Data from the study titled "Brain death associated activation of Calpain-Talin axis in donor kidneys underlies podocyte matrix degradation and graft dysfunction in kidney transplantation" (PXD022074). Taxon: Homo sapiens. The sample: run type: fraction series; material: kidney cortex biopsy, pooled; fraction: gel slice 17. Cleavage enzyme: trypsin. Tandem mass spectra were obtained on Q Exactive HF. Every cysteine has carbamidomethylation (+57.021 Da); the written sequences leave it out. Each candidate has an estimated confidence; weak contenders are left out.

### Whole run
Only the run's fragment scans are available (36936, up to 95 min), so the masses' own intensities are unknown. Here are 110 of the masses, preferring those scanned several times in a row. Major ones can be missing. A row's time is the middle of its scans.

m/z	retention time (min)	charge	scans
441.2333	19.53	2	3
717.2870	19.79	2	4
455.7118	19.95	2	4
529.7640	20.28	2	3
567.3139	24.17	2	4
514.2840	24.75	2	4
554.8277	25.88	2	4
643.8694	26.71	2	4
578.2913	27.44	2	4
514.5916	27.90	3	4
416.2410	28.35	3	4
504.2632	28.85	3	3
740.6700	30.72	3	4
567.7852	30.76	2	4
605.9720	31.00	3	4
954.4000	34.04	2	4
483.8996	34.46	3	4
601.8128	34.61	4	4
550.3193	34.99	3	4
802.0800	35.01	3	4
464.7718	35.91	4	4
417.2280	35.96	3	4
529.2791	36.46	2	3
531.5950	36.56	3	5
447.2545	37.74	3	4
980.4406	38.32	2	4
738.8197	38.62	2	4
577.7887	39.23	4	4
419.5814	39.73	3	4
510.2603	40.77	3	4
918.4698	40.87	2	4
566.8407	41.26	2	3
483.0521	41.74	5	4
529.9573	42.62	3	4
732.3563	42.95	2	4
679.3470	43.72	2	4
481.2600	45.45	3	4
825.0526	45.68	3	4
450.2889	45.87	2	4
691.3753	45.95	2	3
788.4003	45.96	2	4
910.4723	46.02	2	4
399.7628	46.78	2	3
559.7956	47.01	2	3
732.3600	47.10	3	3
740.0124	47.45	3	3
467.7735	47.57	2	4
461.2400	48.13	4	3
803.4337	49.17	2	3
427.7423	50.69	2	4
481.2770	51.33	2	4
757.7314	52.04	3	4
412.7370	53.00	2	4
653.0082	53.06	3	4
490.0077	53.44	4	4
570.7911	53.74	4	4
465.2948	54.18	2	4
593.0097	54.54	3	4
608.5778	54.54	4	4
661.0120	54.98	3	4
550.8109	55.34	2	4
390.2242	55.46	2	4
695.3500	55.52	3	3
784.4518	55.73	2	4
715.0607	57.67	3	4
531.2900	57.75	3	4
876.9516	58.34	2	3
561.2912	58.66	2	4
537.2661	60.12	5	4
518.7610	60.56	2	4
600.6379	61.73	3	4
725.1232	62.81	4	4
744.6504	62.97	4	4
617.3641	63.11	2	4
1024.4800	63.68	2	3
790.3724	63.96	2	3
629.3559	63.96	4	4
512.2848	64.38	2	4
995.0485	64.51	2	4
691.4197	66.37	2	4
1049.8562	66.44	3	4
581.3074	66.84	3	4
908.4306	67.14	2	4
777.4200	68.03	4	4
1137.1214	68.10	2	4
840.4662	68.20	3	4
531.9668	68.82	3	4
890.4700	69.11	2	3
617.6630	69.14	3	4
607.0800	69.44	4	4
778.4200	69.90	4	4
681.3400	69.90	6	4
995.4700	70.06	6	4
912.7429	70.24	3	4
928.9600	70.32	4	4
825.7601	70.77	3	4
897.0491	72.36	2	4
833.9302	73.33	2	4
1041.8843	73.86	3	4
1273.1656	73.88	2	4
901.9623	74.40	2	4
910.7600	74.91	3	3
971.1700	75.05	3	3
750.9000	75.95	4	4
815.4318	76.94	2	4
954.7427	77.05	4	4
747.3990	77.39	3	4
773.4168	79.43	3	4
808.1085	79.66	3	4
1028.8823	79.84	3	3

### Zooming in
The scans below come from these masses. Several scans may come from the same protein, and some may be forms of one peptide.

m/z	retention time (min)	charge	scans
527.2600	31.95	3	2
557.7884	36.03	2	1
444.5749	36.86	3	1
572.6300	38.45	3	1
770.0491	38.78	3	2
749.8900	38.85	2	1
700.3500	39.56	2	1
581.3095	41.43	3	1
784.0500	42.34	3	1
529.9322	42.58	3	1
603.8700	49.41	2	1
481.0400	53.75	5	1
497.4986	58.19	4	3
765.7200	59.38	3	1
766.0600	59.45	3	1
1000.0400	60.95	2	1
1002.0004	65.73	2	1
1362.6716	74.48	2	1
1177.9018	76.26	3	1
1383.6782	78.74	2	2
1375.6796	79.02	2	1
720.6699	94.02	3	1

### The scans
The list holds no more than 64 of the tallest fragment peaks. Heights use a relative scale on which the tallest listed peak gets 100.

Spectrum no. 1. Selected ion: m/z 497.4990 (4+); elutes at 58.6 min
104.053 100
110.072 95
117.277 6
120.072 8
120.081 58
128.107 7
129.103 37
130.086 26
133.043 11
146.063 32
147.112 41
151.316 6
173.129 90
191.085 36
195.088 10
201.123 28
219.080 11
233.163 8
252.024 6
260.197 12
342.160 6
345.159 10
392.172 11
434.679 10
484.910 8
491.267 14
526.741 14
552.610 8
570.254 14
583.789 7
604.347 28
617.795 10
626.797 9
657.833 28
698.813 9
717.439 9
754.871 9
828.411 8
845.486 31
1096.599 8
Candidate: MSIFGHSMGGHGALICALK
Confidence: secure, 99%
Competing matches: -
Interpreted peaks:
ion	m/z
Imm-M	104.053
Imm-H	110.072
int(SI-CO)	173.129
Imm-F	120.081
y1	147.112
y1-H2O	129.103
a2	191.085
y8	845.486
y13 2+	657.833
y5	604.347
int(SI)	201.123
y1-NH3	130.086
y4	491.267
y2	260.197
b2	219.080
Imm-C(cam)	133.043
int(ICA)	345.159
int(GH)	195.088
y6	717.439
y15 2+	754.871
y16 2+	828.411
y16 3+	552.610
y11	1096.599

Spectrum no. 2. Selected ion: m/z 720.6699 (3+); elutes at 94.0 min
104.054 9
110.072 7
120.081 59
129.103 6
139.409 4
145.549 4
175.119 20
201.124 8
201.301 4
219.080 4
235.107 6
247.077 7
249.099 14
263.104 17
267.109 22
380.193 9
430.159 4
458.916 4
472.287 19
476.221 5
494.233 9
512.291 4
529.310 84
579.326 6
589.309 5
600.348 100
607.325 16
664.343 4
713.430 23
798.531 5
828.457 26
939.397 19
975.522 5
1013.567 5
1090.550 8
Candidate: EHINLGCDMDFDIAGPSIR
Confidence: secure, 99%
Competing matches: -
Interpreted peaks:
ion	m/z
y6	600.348
y5	529.310
Imm-F	120.081
y8	828.457
y7	713.430
b2	267.109
y1	175.119
b8	939.397
y4	472.287
int(DF)	263.104
b5	607.325
b2-H2O	249.099
b4	494.233
b3	380.193
Imm-M	104.054
int(SI)	201.124
y10	1090.550
Imm-H	110.072
int(DM)	247.077
int(DF-CO)	235.107
a5	579.326
y9	975.522
b4-H2O	476.221
b5-H2O	589.309
int(DM-CO)	219.080
b6	664.343

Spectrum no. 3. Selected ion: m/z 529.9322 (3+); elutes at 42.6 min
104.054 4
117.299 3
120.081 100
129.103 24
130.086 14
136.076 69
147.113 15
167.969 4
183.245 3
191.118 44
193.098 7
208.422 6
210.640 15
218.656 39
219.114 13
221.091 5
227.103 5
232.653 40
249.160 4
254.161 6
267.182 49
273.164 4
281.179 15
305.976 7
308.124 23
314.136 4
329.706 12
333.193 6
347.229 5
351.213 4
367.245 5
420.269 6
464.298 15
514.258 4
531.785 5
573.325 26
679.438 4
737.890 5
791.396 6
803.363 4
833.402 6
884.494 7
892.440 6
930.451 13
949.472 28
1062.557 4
Candidate: AFSGYLGTDQSKWK
Confidence: secure, 99%
Competing matches: -
Interpreted peaks:
ion	m/z
Imm-F	120.081
Imm-Y	136.076
a2	191.118
y8	949.472
y1-H2O	129.103
int(SGY)	308.124
y1	147.113
y1-NH3	130.086
b2	219.114
int(GY-CO)	193.098
y6	791.396
y7	892.440
y2	333.193
int(GY)	221.091
y9 2+	531.785
y9	1062.557
Likely also present: LPRPPPPEMPESLK [z=3] - y3 347.229, b3 367.245, b4 464.298, y5 573.325, y7 833.402, b8 884.494

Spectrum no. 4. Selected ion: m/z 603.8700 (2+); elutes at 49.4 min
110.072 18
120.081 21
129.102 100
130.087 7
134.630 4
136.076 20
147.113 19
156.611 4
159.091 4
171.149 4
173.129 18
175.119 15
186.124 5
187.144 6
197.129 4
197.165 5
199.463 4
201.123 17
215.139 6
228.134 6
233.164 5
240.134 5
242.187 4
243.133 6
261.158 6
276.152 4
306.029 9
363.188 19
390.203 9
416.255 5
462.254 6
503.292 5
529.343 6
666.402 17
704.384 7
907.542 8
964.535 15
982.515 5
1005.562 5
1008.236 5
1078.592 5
Candidate: SLVQLHLAGLR
Confidence: secure, 99%
Competing matches: -
Interpreted peaks:
ion	m/z
Imm-H	110.072
a2	173.129
y6	666.402
b2	201.123
y1	175.119
y8	907.542
y5	529.343
y4	416.255

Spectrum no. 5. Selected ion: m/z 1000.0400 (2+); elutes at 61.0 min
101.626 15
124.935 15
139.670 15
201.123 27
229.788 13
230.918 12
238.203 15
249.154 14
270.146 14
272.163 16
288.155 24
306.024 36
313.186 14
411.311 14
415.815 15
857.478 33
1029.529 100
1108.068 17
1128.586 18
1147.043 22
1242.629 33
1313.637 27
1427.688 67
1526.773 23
Candidate: SLSLAVNANVGDAAVQELAR isolated at M+1
Confidence: probable, 90%
Competing matches: -
Interpreted peaks:
ion	m/z
y10	1029.529
y14	1427.688
y8	857.478
y12	1242.629
b2	201.123
b3	288.155
y15	1526.773
y11	1128.586
b3-H2O	270.146

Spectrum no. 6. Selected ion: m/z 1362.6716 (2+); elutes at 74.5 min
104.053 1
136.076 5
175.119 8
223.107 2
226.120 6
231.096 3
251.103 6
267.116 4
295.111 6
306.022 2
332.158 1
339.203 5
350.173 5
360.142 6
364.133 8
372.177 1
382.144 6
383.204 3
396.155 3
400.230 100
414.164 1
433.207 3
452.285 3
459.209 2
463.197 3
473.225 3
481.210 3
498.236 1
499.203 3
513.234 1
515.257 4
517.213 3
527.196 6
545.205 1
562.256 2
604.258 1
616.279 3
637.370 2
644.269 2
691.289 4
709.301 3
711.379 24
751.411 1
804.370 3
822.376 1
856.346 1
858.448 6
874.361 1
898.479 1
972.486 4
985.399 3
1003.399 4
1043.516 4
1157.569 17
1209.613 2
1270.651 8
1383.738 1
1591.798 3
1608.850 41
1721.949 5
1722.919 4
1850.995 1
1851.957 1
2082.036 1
Candidate: MYSYVTEELPQLINANFPVDPQR
Confidence: secure, 99%
Competing matches: -
Interpreted peaks:
ion	m/z
y3	400.230
y14	1608.850
y6	711.379
y10	1157.569
y11	1270.651
b3-H2O	364.133
y1	175.119
int(PQ)	226.120
y7	858.448
b4-H2O	527.196
int(TEE)	360.142
b2	295.111
int(YS)	251.103
b3	382.144
int(SYV)	350.173
y15	1721.949
int(LPQ)	339.203
Imm-Y	136.076
y9	1043.516
y8	972.486
a2	267.116
y4	515.257
b8	1003.399
a4	517.213
int(TEEL)	473.225
y3-NH3	383.204
int(YSY-H2O)	396.155
a5	616.279
int(TE)	231.096
int(LPQL)	452.285
b8-H2O	985.399
b5	644.269
int(VTEE)	459.209
int(PQLINA)	637.370
int(YS-CO)	223.107
y12	1383.738
int(YSY)	414.164
int(YSYV)	513.234
b7	874.361
b4	545.205
int(EEL)	372.177
b7-H2O	856.346
y16	1850.995
int(SYV-H2O)	332.158
Imm-M	104.053
y4-NH3	498.236

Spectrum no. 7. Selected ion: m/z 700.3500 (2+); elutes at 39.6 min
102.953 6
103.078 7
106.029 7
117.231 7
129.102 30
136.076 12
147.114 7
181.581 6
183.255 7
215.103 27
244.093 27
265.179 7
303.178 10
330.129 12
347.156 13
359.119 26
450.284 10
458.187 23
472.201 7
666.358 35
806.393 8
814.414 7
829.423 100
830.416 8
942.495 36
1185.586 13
Candidate: VDDQIYSEFRK
Confidence: secure, 99%
Competing matches: -
Interpreted peaks:
ion	m/z
y6	829.423
y7	942.495
y5	666.358
y1-H2O	129.102
b2	215.103
int(DQ)	244.093
int(DDQ)	359.119
b4	458.187
y9	1185.586
b3	330.129
Imm-Y	136.076
y3	450.284
y1	147.114
int(DDQI)	472.201

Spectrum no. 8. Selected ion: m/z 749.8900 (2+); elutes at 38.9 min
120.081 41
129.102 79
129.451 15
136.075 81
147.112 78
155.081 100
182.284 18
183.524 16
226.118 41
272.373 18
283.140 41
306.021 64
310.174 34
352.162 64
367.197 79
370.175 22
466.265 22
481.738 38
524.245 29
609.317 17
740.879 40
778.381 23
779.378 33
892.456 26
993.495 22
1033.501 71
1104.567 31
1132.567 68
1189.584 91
Candidate: (ac)-SRVTQSNFAVGYK
Confidence: outside chance, 25%
Competing matches: other [favoured, 75%]
Interpreted peaks:
ion	m/z
b11	1189.584
Imm-Y	136.075
y3	367.197
y1-H2O	129.102
y1	147.112
b9	1033.501
b10	1132.567
Imm-F	120.081
parent-H2O 2+	740.879
b8 2+	481.738
y2	310.174
y4	466.265

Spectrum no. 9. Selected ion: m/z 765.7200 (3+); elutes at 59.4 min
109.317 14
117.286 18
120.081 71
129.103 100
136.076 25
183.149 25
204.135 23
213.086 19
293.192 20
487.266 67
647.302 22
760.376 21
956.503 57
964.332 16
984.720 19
Candidate: YKSVSAFAPICNPVLCPWGK isolated at M+1
Confidence: favoured, 80%
Competing matches: YKSVSAFAPICN(deam)PVLCPWGK [outside chance, 10%]
Interpreted peaks for the leading candidate:
ion	m/z
y1-H2O	129.103
Imm-F	120.081
y4	487.266
y8	956.503
Imm-Y	136.076
y2	204.135
y5	647.302
y6	760.376

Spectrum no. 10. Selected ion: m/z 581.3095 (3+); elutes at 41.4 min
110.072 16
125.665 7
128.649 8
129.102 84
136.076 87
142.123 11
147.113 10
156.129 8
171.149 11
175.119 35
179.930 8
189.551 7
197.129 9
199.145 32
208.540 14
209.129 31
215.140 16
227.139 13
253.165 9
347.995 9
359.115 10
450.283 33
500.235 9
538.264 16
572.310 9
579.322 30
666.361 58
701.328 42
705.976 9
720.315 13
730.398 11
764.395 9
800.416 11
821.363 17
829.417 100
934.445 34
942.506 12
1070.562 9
Compared with scan 7, this peptide measures about 342.22 Da heavier. The peaks in common include that scan's y1, y3, y5, y6 and y7. Shifted by that mass: scan 7's b4 to 800.416 (b7 here).
Candidate: LTKVDDQIYSEFRK
Confidence: secure, 99%
Competing matches: -
Interpreted peaks:
ion	m/z
y6	829.417
Imm-Y	136.076
y1-H2O	129.102
y5	666.361
y3	450.283
y4	579.322
b2	215.140
y7	942.506
b7	800.416
y1	147.113
y12 2+	764.395
y8	1070.562
b2-H2O	197.129

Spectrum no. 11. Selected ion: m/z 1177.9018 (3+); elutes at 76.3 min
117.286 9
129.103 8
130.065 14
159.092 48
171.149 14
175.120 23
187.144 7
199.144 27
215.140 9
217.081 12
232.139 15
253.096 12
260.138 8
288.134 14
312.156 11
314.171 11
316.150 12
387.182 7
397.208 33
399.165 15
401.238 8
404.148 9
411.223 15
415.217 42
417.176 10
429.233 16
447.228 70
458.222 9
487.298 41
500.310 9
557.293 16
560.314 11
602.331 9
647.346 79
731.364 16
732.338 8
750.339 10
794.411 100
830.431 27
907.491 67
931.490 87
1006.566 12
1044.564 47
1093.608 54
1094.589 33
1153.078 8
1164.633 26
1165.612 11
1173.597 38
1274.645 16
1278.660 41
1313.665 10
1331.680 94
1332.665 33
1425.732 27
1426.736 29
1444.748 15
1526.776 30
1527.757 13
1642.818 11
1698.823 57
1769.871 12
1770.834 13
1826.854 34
Candidate: WTEYGLTFTEKWNTDNTLGTEITVEDQLAR
Confidence: probable, 90%
Competing matches: -
Interpreted peaks:
ion	m/z
y12	1331.680
y8	931.490
Imm-W	159.092
y9	1044.564
y4	487.298
y10	1173.597
y23-NH3 2+	1332.665
y13-H2O	1426.736
y7	830.431
y1	175.120
y11	1274.645
y6	731.364
y13	1444.748
b3-H2O	399.165
b2	288.134
y15-NH3	1642.818
y12-H2O	1313.665
b3	417.176
b6	750.339
y5	602.331
b6-H2O	732.338
a2	260.138

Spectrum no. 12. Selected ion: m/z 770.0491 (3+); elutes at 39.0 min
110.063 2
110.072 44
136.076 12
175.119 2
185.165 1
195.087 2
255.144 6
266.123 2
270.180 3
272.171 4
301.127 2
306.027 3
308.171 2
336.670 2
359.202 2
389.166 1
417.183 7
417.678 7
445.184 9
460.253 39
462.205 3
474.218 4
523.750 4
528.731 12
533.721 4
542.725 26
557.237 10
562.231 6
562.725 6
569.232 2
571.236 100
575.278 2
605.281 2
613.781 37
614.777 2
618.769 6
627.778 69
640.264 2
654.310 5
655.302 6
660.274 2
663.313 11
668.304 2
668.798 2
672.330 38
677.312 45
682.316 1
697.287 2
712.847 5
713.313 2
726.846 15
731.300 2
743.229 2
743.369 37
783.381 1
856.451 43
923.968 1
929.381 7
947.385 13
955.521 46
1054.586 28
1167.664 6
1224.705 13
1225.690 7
Candidate: SGYHQSASEHGLVVIAPDTSPR
Confidence: secure, 99%
Competing matches: -
Interpreted peaks:
ion	m/z
b11 2+	571.236
b12 2+	627.778
y9	955.521
b13 2+	677.312
Imm-H	110.072
y8	856.451
y4	460.253
y6	672.330
y7	743.369
y10	1054.586
b10 2+	542.725
b14 2+	726.846
b9	947.385
y12	1224.705
Imm-Y	136.076
b4	445.184
b9-H2O	929.381
b11-NH3 2+	562.725
b12-H2O 2+	618.769
y2-NH3	255.144
b11-H2O 2+	562.231
y11	1167.664
y6-NH3	655.302
b10-H2O 2+	533.721
y2	272.171
int(GLV)	270.180
int(HG)	195.087
y6 2+	336.670
b6	660.274
b13-NH3 2+	668.798
int(HGL)	308.171
int(YH)	301.127
y1	175.119
y5	575.278
b13-H2O 2+	668.304
y3	359.202
int(HQ)	266.123
y18-NH3 2+	923.968
b15 2+	783.381

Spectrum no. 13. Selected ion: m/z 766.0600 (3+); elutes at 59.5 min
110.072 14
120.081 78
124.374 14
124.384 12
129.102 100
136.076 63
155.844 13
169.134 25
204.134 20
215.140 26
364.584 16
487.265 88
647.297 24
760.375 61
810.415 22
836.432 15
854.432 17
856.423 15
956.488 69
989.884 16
Candidate: YKSVSAFAPICNPVLCPWGK isolated at M+2
Confidence: probable, 85%
Competing matches: other [outside chance, 15%]
Interpreted peaks:
ion	m/z
y1-H2O	129.102
y4	487.265
Imm-F	120.081
y8	956.488
Imm-Y	136.076
y6	760.375
y5	647.297
y2	204.134
b8	854.432
b8-H2O	836.432

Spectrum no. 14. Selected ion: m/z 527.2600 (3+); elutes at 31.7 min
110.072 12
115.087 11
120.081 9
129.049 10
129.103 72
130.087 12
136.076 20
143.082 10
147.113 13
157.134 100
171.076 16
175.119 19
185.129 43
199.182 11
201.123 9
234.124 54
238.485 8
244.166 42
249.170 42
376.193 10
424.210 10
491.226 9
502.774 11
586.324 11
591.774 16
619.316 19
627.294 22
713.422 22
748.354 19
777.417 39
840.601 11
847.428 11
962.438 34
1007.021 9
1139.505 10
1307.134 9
Candidate: ALAAAGYDVEKN(deam)NSR
Confidence: probable, 95%
Competing matches: -
Interpreted peaks:
ion	m/z
a2	157.134
b2	185.129
y8	962.438
y11 2+	627.294
Imm-Y	136.076
y1	175.119
y6	748.354
y5	619.316
y10 2+	591.774
y7	847.428
int(AA-CO)	115.087
y7 2+	424.210
y3	376.193
int(AA)	143.082
y4	491.226

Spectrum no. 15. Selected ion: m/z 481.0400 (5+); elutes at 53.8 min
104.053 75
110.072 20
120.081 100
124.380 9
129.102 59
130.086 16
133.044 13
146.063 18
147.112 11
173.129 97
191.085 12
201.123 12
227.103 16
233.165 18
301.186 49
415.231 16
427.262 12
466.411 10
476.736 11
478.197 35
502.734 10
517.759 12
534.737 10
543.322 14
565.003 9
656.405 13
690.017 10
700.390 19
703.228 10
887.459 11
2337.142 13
Candidate: MSIFGHSM(ox)GGHGALICALKNPGK isolated at M+2
Confidence: uncertain, 55%
Competing matches: M(ox)SIFGHSMGGHGALICALKNPGK isolated at M+2 [outside chance, 30%]; other [outside chance, 15%]
Interpreted peaks for the leading candidate:
ion	m/z
Imm-F	120.081
int(SI-CO)	173.129
Imm-M	104.053
y1-H2O	129.102
y3	301.186
Imm-H	110.072
y1-NH3	130.086
y4	415.231
y5	543.322
y6	656.405
a2	191.085
int(ALKN)	427.262
int(SI)	201.123
y8	887.459
y1	147.112
y20 3+	690.017

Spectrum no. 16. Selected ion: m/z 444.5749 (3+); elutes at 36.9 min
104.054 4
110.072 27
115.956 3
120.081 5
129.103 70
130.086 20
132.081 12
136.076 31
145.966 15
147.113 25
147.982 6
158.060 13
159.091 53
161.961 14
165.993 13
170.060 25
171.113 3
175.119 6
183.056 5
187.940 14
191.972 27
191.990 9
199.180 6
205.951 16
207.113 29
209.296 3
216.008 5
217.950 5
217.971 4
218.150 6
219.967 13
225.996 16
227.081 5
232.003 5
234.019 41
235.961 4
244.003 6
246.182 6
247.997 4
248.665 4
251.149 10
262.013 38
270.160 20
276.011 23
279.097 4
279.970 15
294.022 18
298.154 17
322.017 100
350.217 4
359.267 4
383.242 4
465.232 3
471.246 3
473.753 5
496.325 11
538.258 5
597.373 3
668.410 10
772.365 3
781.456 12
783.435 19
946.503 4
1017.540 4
Candidate: WKAYDATHLVK
Confidence: secure, 99%
Competing matches: -
Interpreted peaks:
ion	m/z
y1-H2O	129.103
Imm-W	159.091
Imm-Y	136.076
Imm-H	110.072
y1	147.113
y1-NH3	130.086
y7	783.435
b2-NH3	298.154
y4	496.325
y6	668.410
y2	246.182
y8 2+	473.753
y3	359.267
int(HLV)	350.217
y4 2+	248.665
y9	1017.540
y8	946.503
y5	597.373

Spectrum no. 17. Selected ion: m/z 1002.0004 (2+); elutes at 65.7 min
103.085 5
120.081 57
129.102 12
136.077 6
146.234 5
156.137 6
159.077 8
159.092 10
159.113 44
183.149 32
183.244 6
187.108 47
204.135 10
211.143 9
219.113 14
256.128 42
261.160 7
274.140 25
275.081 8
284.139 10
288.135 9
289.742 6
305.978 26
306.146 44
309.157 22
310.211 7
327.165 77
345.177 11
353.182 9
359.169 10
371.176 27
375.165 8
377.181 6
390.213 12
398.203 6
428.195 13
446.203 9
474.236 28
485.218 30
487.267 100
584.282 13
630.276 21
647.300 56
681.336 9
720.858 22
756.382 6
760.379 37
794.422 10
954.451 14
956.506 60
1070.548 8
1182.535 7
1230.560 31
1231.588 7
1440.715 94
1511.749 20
Candidate: SVSAFAPICNPVLCPWGK
Confidence: secure, 99%
Competing matches: -
Interpreted peaks:
ion	m/z
y4	487.267
y12	1440.715
b4-H2O	327.165
y8	956.506
Imm-F	120.081
y5	647.300
b2	187.108
int(SAF)	306.146
a2	159.113
b3-H2O	256.128
y6	760.379
int(PI-CO)	183.149
int(PICN)	485.218
b5-H2O	474.236
int(PIC)	371.176
b3	274.140
y12 2+	720.858
y5-NH3	630.276
y13	1511.749
int(AF)	219.113
y1-H2O	129.102
y3	390.213
b4	345.177
int(PW)	284.139
y2	204.135
Imm-W	159.092
int(PICNPV)	681.336
int(SAF-H2O)	288.135
int(PI)	211.143
int(CN)	275.081
y9	1070.548
int(SA)	159.077
int(PVL)	310.211
y13 2+	756.382
int(SAFA)	377.181

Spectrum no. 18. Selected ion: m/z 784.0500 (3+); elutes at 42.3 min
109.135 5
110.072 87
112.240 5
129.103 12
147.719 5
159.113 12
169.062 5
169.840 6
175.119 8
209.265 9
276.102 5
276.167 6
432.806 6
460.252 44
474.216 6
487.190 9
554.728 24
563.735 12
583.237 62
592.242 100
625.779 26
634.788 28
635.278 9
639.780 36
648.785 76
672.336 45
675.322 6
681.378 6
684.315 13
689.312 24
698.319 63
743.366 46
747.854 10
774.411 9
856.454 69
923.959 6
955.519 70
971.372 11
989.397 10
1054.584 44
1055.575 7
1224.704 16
Relative to scan 12, the neutral mass is about 42.00 Da heavier. Recurring here: that scan's y1, y4, y6, y7, y8, y9, y10 and y12. Moved by the same mass, divided by the ion's charge: that scan's b4 to 487.190, b9 to 989.397, b10 2+ to 563.735, b11 2+ to 592.242, b12 2+ to 648.785.
Candidate: (ac)-SGYHQSASEHGLVVIAPDTSPR
Confidence: favoured, 70%
Competing matches: other [outside chance, 30%]
Interpreted peaks:
ion	m/z
b11 2+	592.242
Imm-H	110.072
b12 2+	648.785
y9	955.519
y8	856.454
b13 2+	698.319
b11-H2O 2+	583.237
y7	743.366
y6	672.336
y4	460.252
y10	1054.584
b12-H2O 2+	639.780
b13-H2O 2+	689.312
b10-H2O 2+	554.728
y12	1224.704
b10 2+	563.735
b9-H2O	971.372
b14 2+	747.854
b9	989.397
b4	487.190
y1	175.119
y18-NH3 2+	923.959
y13 2+	681.378
b2-H2O	169.062

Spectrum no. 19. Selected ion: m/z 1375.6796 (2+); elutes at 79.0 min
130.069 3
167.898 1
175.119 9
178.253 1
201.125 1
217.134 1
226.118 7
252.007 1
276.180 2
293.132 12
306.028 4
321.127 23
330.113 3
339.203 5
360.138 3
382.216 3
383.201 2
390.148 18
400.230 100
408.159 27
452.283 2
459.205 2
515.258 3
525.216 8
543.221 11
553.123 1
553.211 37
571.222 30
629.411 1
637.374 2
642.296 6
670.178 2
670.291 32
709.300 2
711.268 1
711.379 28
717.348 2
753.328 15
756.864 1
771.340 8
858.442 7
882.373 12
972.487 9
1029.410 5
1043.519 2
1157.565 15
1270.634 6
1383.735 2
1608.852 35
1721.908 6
Against scan 6, the neutral mass is about 26.02 Da heavier. Shared peaks include that scan's y4, y6, y7, y8, y9, y10, y12 and y14. Moved by the same mass: that scan's b2 to 321.127, b3 to 408.159, b4 to 571.222, b5 to 670.291, b8 to 1029.410.
Candidate: (+26)-MYSYVTEELPQLINANFPVDPQR
Confidence: probable, 90%
Competing matches: -
Interpreted peaks:
ion	m/z
y3	400.230
b4-H2O	553.211
y14	1608.852
b5	670.291
b4	571.222
y6	711.379
b3	408.159
b2	321.127
b3-H2O	390.148
b6-H2O	753.328
y10	1157.565
b7-H2O	882.373
a2	293.132
y8	972.487
y1	175.119
b6	771.340
y7	858.442
int(PQ)	226.118
a5	642.296
b8	1029.410
int(LPQ)	339.203
a1	130.069
int(TEE)	360.138
y4	515.258
y3-H2O	382.216
y9	1043.519
int(LPQL)	452.283
y12	1383.735
int(VTEE)	459.205
y3-NH3	383.201

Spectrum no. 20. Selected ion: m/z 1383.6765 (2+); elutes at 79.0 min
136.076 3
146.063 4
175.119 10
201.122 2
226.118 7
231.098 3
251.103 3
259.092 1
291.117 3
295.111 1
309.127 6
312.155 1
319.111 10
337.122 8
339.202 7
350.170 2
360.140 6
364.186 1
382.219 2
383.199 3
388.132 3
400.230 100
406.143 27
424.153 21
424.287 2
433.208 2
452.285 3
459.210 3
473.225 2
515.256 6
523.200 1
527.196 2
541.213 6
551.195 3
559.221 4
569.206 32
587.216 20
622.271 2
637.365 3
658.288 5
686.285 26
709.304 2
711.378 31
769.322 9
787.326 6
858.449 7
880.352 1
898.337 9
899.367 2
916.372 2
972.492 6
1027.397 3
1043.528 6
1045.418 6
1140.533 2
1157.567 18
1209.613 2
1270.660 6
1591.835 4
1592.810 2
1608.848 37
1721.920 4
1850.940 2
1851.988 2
Relative to scan 19, this peptide measures about 15.99 Da heavier. The peaks in common include that scan's y3, y4, y6, y7, y8, y9, y10 and y14. Moved by the same mass: that scan's b2 to 337.122, b3 to 424.153, b4 to 587.216, b5 to 686.285, b6 to 787.326.
Candidate: (+26)-M(ox)YSYVTEELPQLINANFPVDPQR
Confidence: probable, 90%
Competing matches: -
Interpreted peaks:
ion	m/z
y3	400.230
y14	1608.848
b4-H2O	569.206
y6	711.378
b3-H2O	406.143
b5	686.285
b3	424.153
b4	587.216
y10	1157.567
b2-H2O	319.111
y1	175.119
b6-H2O	769.322
b2	337.122
int(PQ)	226.118
int(LPQ)	339.202
y7	858.449
b6	787.326
y11	1270.660
a2	309.127
y4	515.256
y8	972.492
int(TEE)	360.140
y9	1043.528
b8	1045.418
a5	658.288
a4	559.221
a1	146.063
y15	1721.920
y14-NH3	1591.835
y3-NH3	383.199
int(LPQL)	452.285
b8-H2O	1027.397
int(VTEE)	459.210
Imm-Y	136.076
int(PQLINA)	637.365
int(TE)	231.098
int(YS)	251.103
y10-NH3	1140.533
b7	916.372
int(TEEL)	473.225
y3-H2O	382.219
int(SYV)	350.170
int(VT)	201.122
int(EE)	259.092
int(PVD)	312.155
int(YVT)	364.186

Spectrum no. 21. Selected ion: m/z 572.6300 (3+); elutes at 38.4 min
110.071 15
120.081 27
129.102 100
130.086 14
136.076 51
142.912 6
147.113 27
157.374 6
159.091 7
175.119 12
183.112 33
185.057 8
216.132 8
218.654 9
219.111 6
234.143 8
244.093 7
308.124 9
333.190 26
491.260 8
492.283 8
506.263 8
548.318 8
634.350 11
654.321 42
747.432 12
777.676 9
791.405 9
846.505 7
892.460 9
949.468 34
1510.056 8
Relative to scan 3, this peptide measures about 128.09 Da heavier. Shared peaks include that scan's y1, y2, y6, y7 and y8.
Candidate: KAFSGYLGTDQSKWK
Confidence: secure, 99%
Competing matches: -
Interpreted peaks:
ion	m/z
y1-H2O	129.102
Imm-Y	136.076
b6	654.321
y8	949.468
b2-NH3	183.112
y1	147.113
Imm-F	120.081
y2	333.190
y1-NH3	130.086
y6	791.405
int(SGY)	308.124
y7	892.460
y4	548.318
int(SK)	216.132
b5	491.260
Imm-W	159.091
int(DQ)	244.093
int(AF)	219.111

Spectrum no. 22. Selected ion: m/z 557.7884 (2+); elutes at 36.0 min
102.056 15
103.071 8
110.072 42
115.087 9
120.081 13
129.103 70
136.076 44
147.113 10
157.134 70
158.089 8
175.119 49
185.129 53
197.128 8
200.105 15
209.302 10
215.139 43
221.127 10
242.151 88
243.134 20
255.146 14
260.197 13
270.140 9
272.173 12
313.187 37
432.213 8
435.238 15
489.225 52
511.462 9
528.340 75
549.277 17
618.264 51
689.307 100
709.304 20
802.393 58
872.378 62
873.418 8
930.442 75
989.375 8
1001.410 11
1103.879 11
Candidate: ALGALAEGCPR
Confidence: secure, 99%
Competing matches: -
Interpreted peaks:
ion	m/z
y6	689.307
b3	242.151
y9	930.442
a2	157.134
y7	802.393
b2	185.129
y4	489.225
y5	618.264
y1	175.119
b4	313.187
parent-NH3 2+	549.277
Imm-E	102.056
y2-NH3	255.146
y2	272.173
y1-NH3	158.089
y8	873.418

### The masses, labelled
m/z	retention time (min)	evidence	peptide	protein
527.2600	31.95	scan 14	ALAAAGYDVEKN(deam)NSR	H1-4 (or a close relative)
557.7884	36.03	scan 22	ALGALAEGCPR	FBXL15
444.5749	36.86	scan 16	WKAYDATHLVK	ESD
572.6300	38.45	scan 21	KAFSGYLGTDQSKWK	ESD
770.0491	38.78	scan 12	SGYHQSASEHGLVVIAPDTSPR	ESD
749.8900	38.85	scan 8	(ac)-SRVTQSNFAVGYK (only a guess)	VDAC1, if the peptide is right
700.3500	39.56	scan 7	VDDQIYSEFRK	PBDC1
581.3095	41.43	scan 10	LTKVDDQIYSEFRK	PBDC1
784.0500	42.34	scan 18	(ac)-SGYHQSASEHGLVVIAPDTSPR (uncertain)	ESD, if the peptide is right
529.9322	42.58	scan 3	AFSGYLGTDQSKWK	ESD
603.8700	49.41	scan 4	SLVQLHLAGLR	FBXL15
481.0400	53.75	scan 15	MSIFGHSM(ox)GGHGALICALKNPGK isolated at M+2 (site uncertain)	ESD
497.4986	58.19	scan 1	MSIFGHSMGGHGALICALK	ESD
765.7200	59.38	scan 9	YKSVSAFAPICNPVLCPWGK isolated at M+1 (uncertain)	ESD
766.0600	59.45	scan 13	YKSVSAFAPICNPVLCPWGK isolated at M+2	ESD
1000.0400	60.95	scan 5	SLSLAVNANVGDAAVQELAR isolated at M+1	FBXL15
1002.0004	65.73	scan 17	SVSAFAPICNPVLCPWGK	ESD
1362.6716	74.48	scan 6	MYSYVTEELPQLINANFPVDPQR	ESD
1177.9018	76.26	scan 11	WTEYGLTFTEKWNTDNTLGTEITVEDQLAR	VDAC1
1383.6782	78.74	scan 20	(+26)-M(ox)YSYVTEELPQLINANFPVDPQR	ESD
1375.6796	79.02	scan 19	(+26)-MYSYVTEELPQLINANFPVDPQR	ESD
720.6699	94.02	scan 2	EHINLGCDMDFDIAGPSIR	VDAC1

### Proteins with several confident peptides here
- Scans 1, 3, 6, 9, 12, 13, 15, 16, 17, 19, 20 and 21: 9 peptides of S-formylglutathione hydrolase (ESD, P10768). These scans cover residues 65-86 and 120-209 of its 282 residues. Scan 18 may belong here too.
- Scans 2 and 11: 2 peptides of Non-selective voltage-gated ion channel VDAC1 (VDAC1, P21796). These scans cover residues 64-93 and 121-139 of its 283 residues. Scan 8 may belong here too.
- Scans 4, 5 and 22: 3 peptides of F-box/LRR-repeat protein 15 (FBXL15, Q9H469). These scans cover residues 53-63, 131-141 and 197-216 of its 300 residues.
- Scans 7 and 10: 2 peptides of Protein PBDC1 (PBDC1, Q9BVG4). These scans cover residues 64-77 of its 233 residues.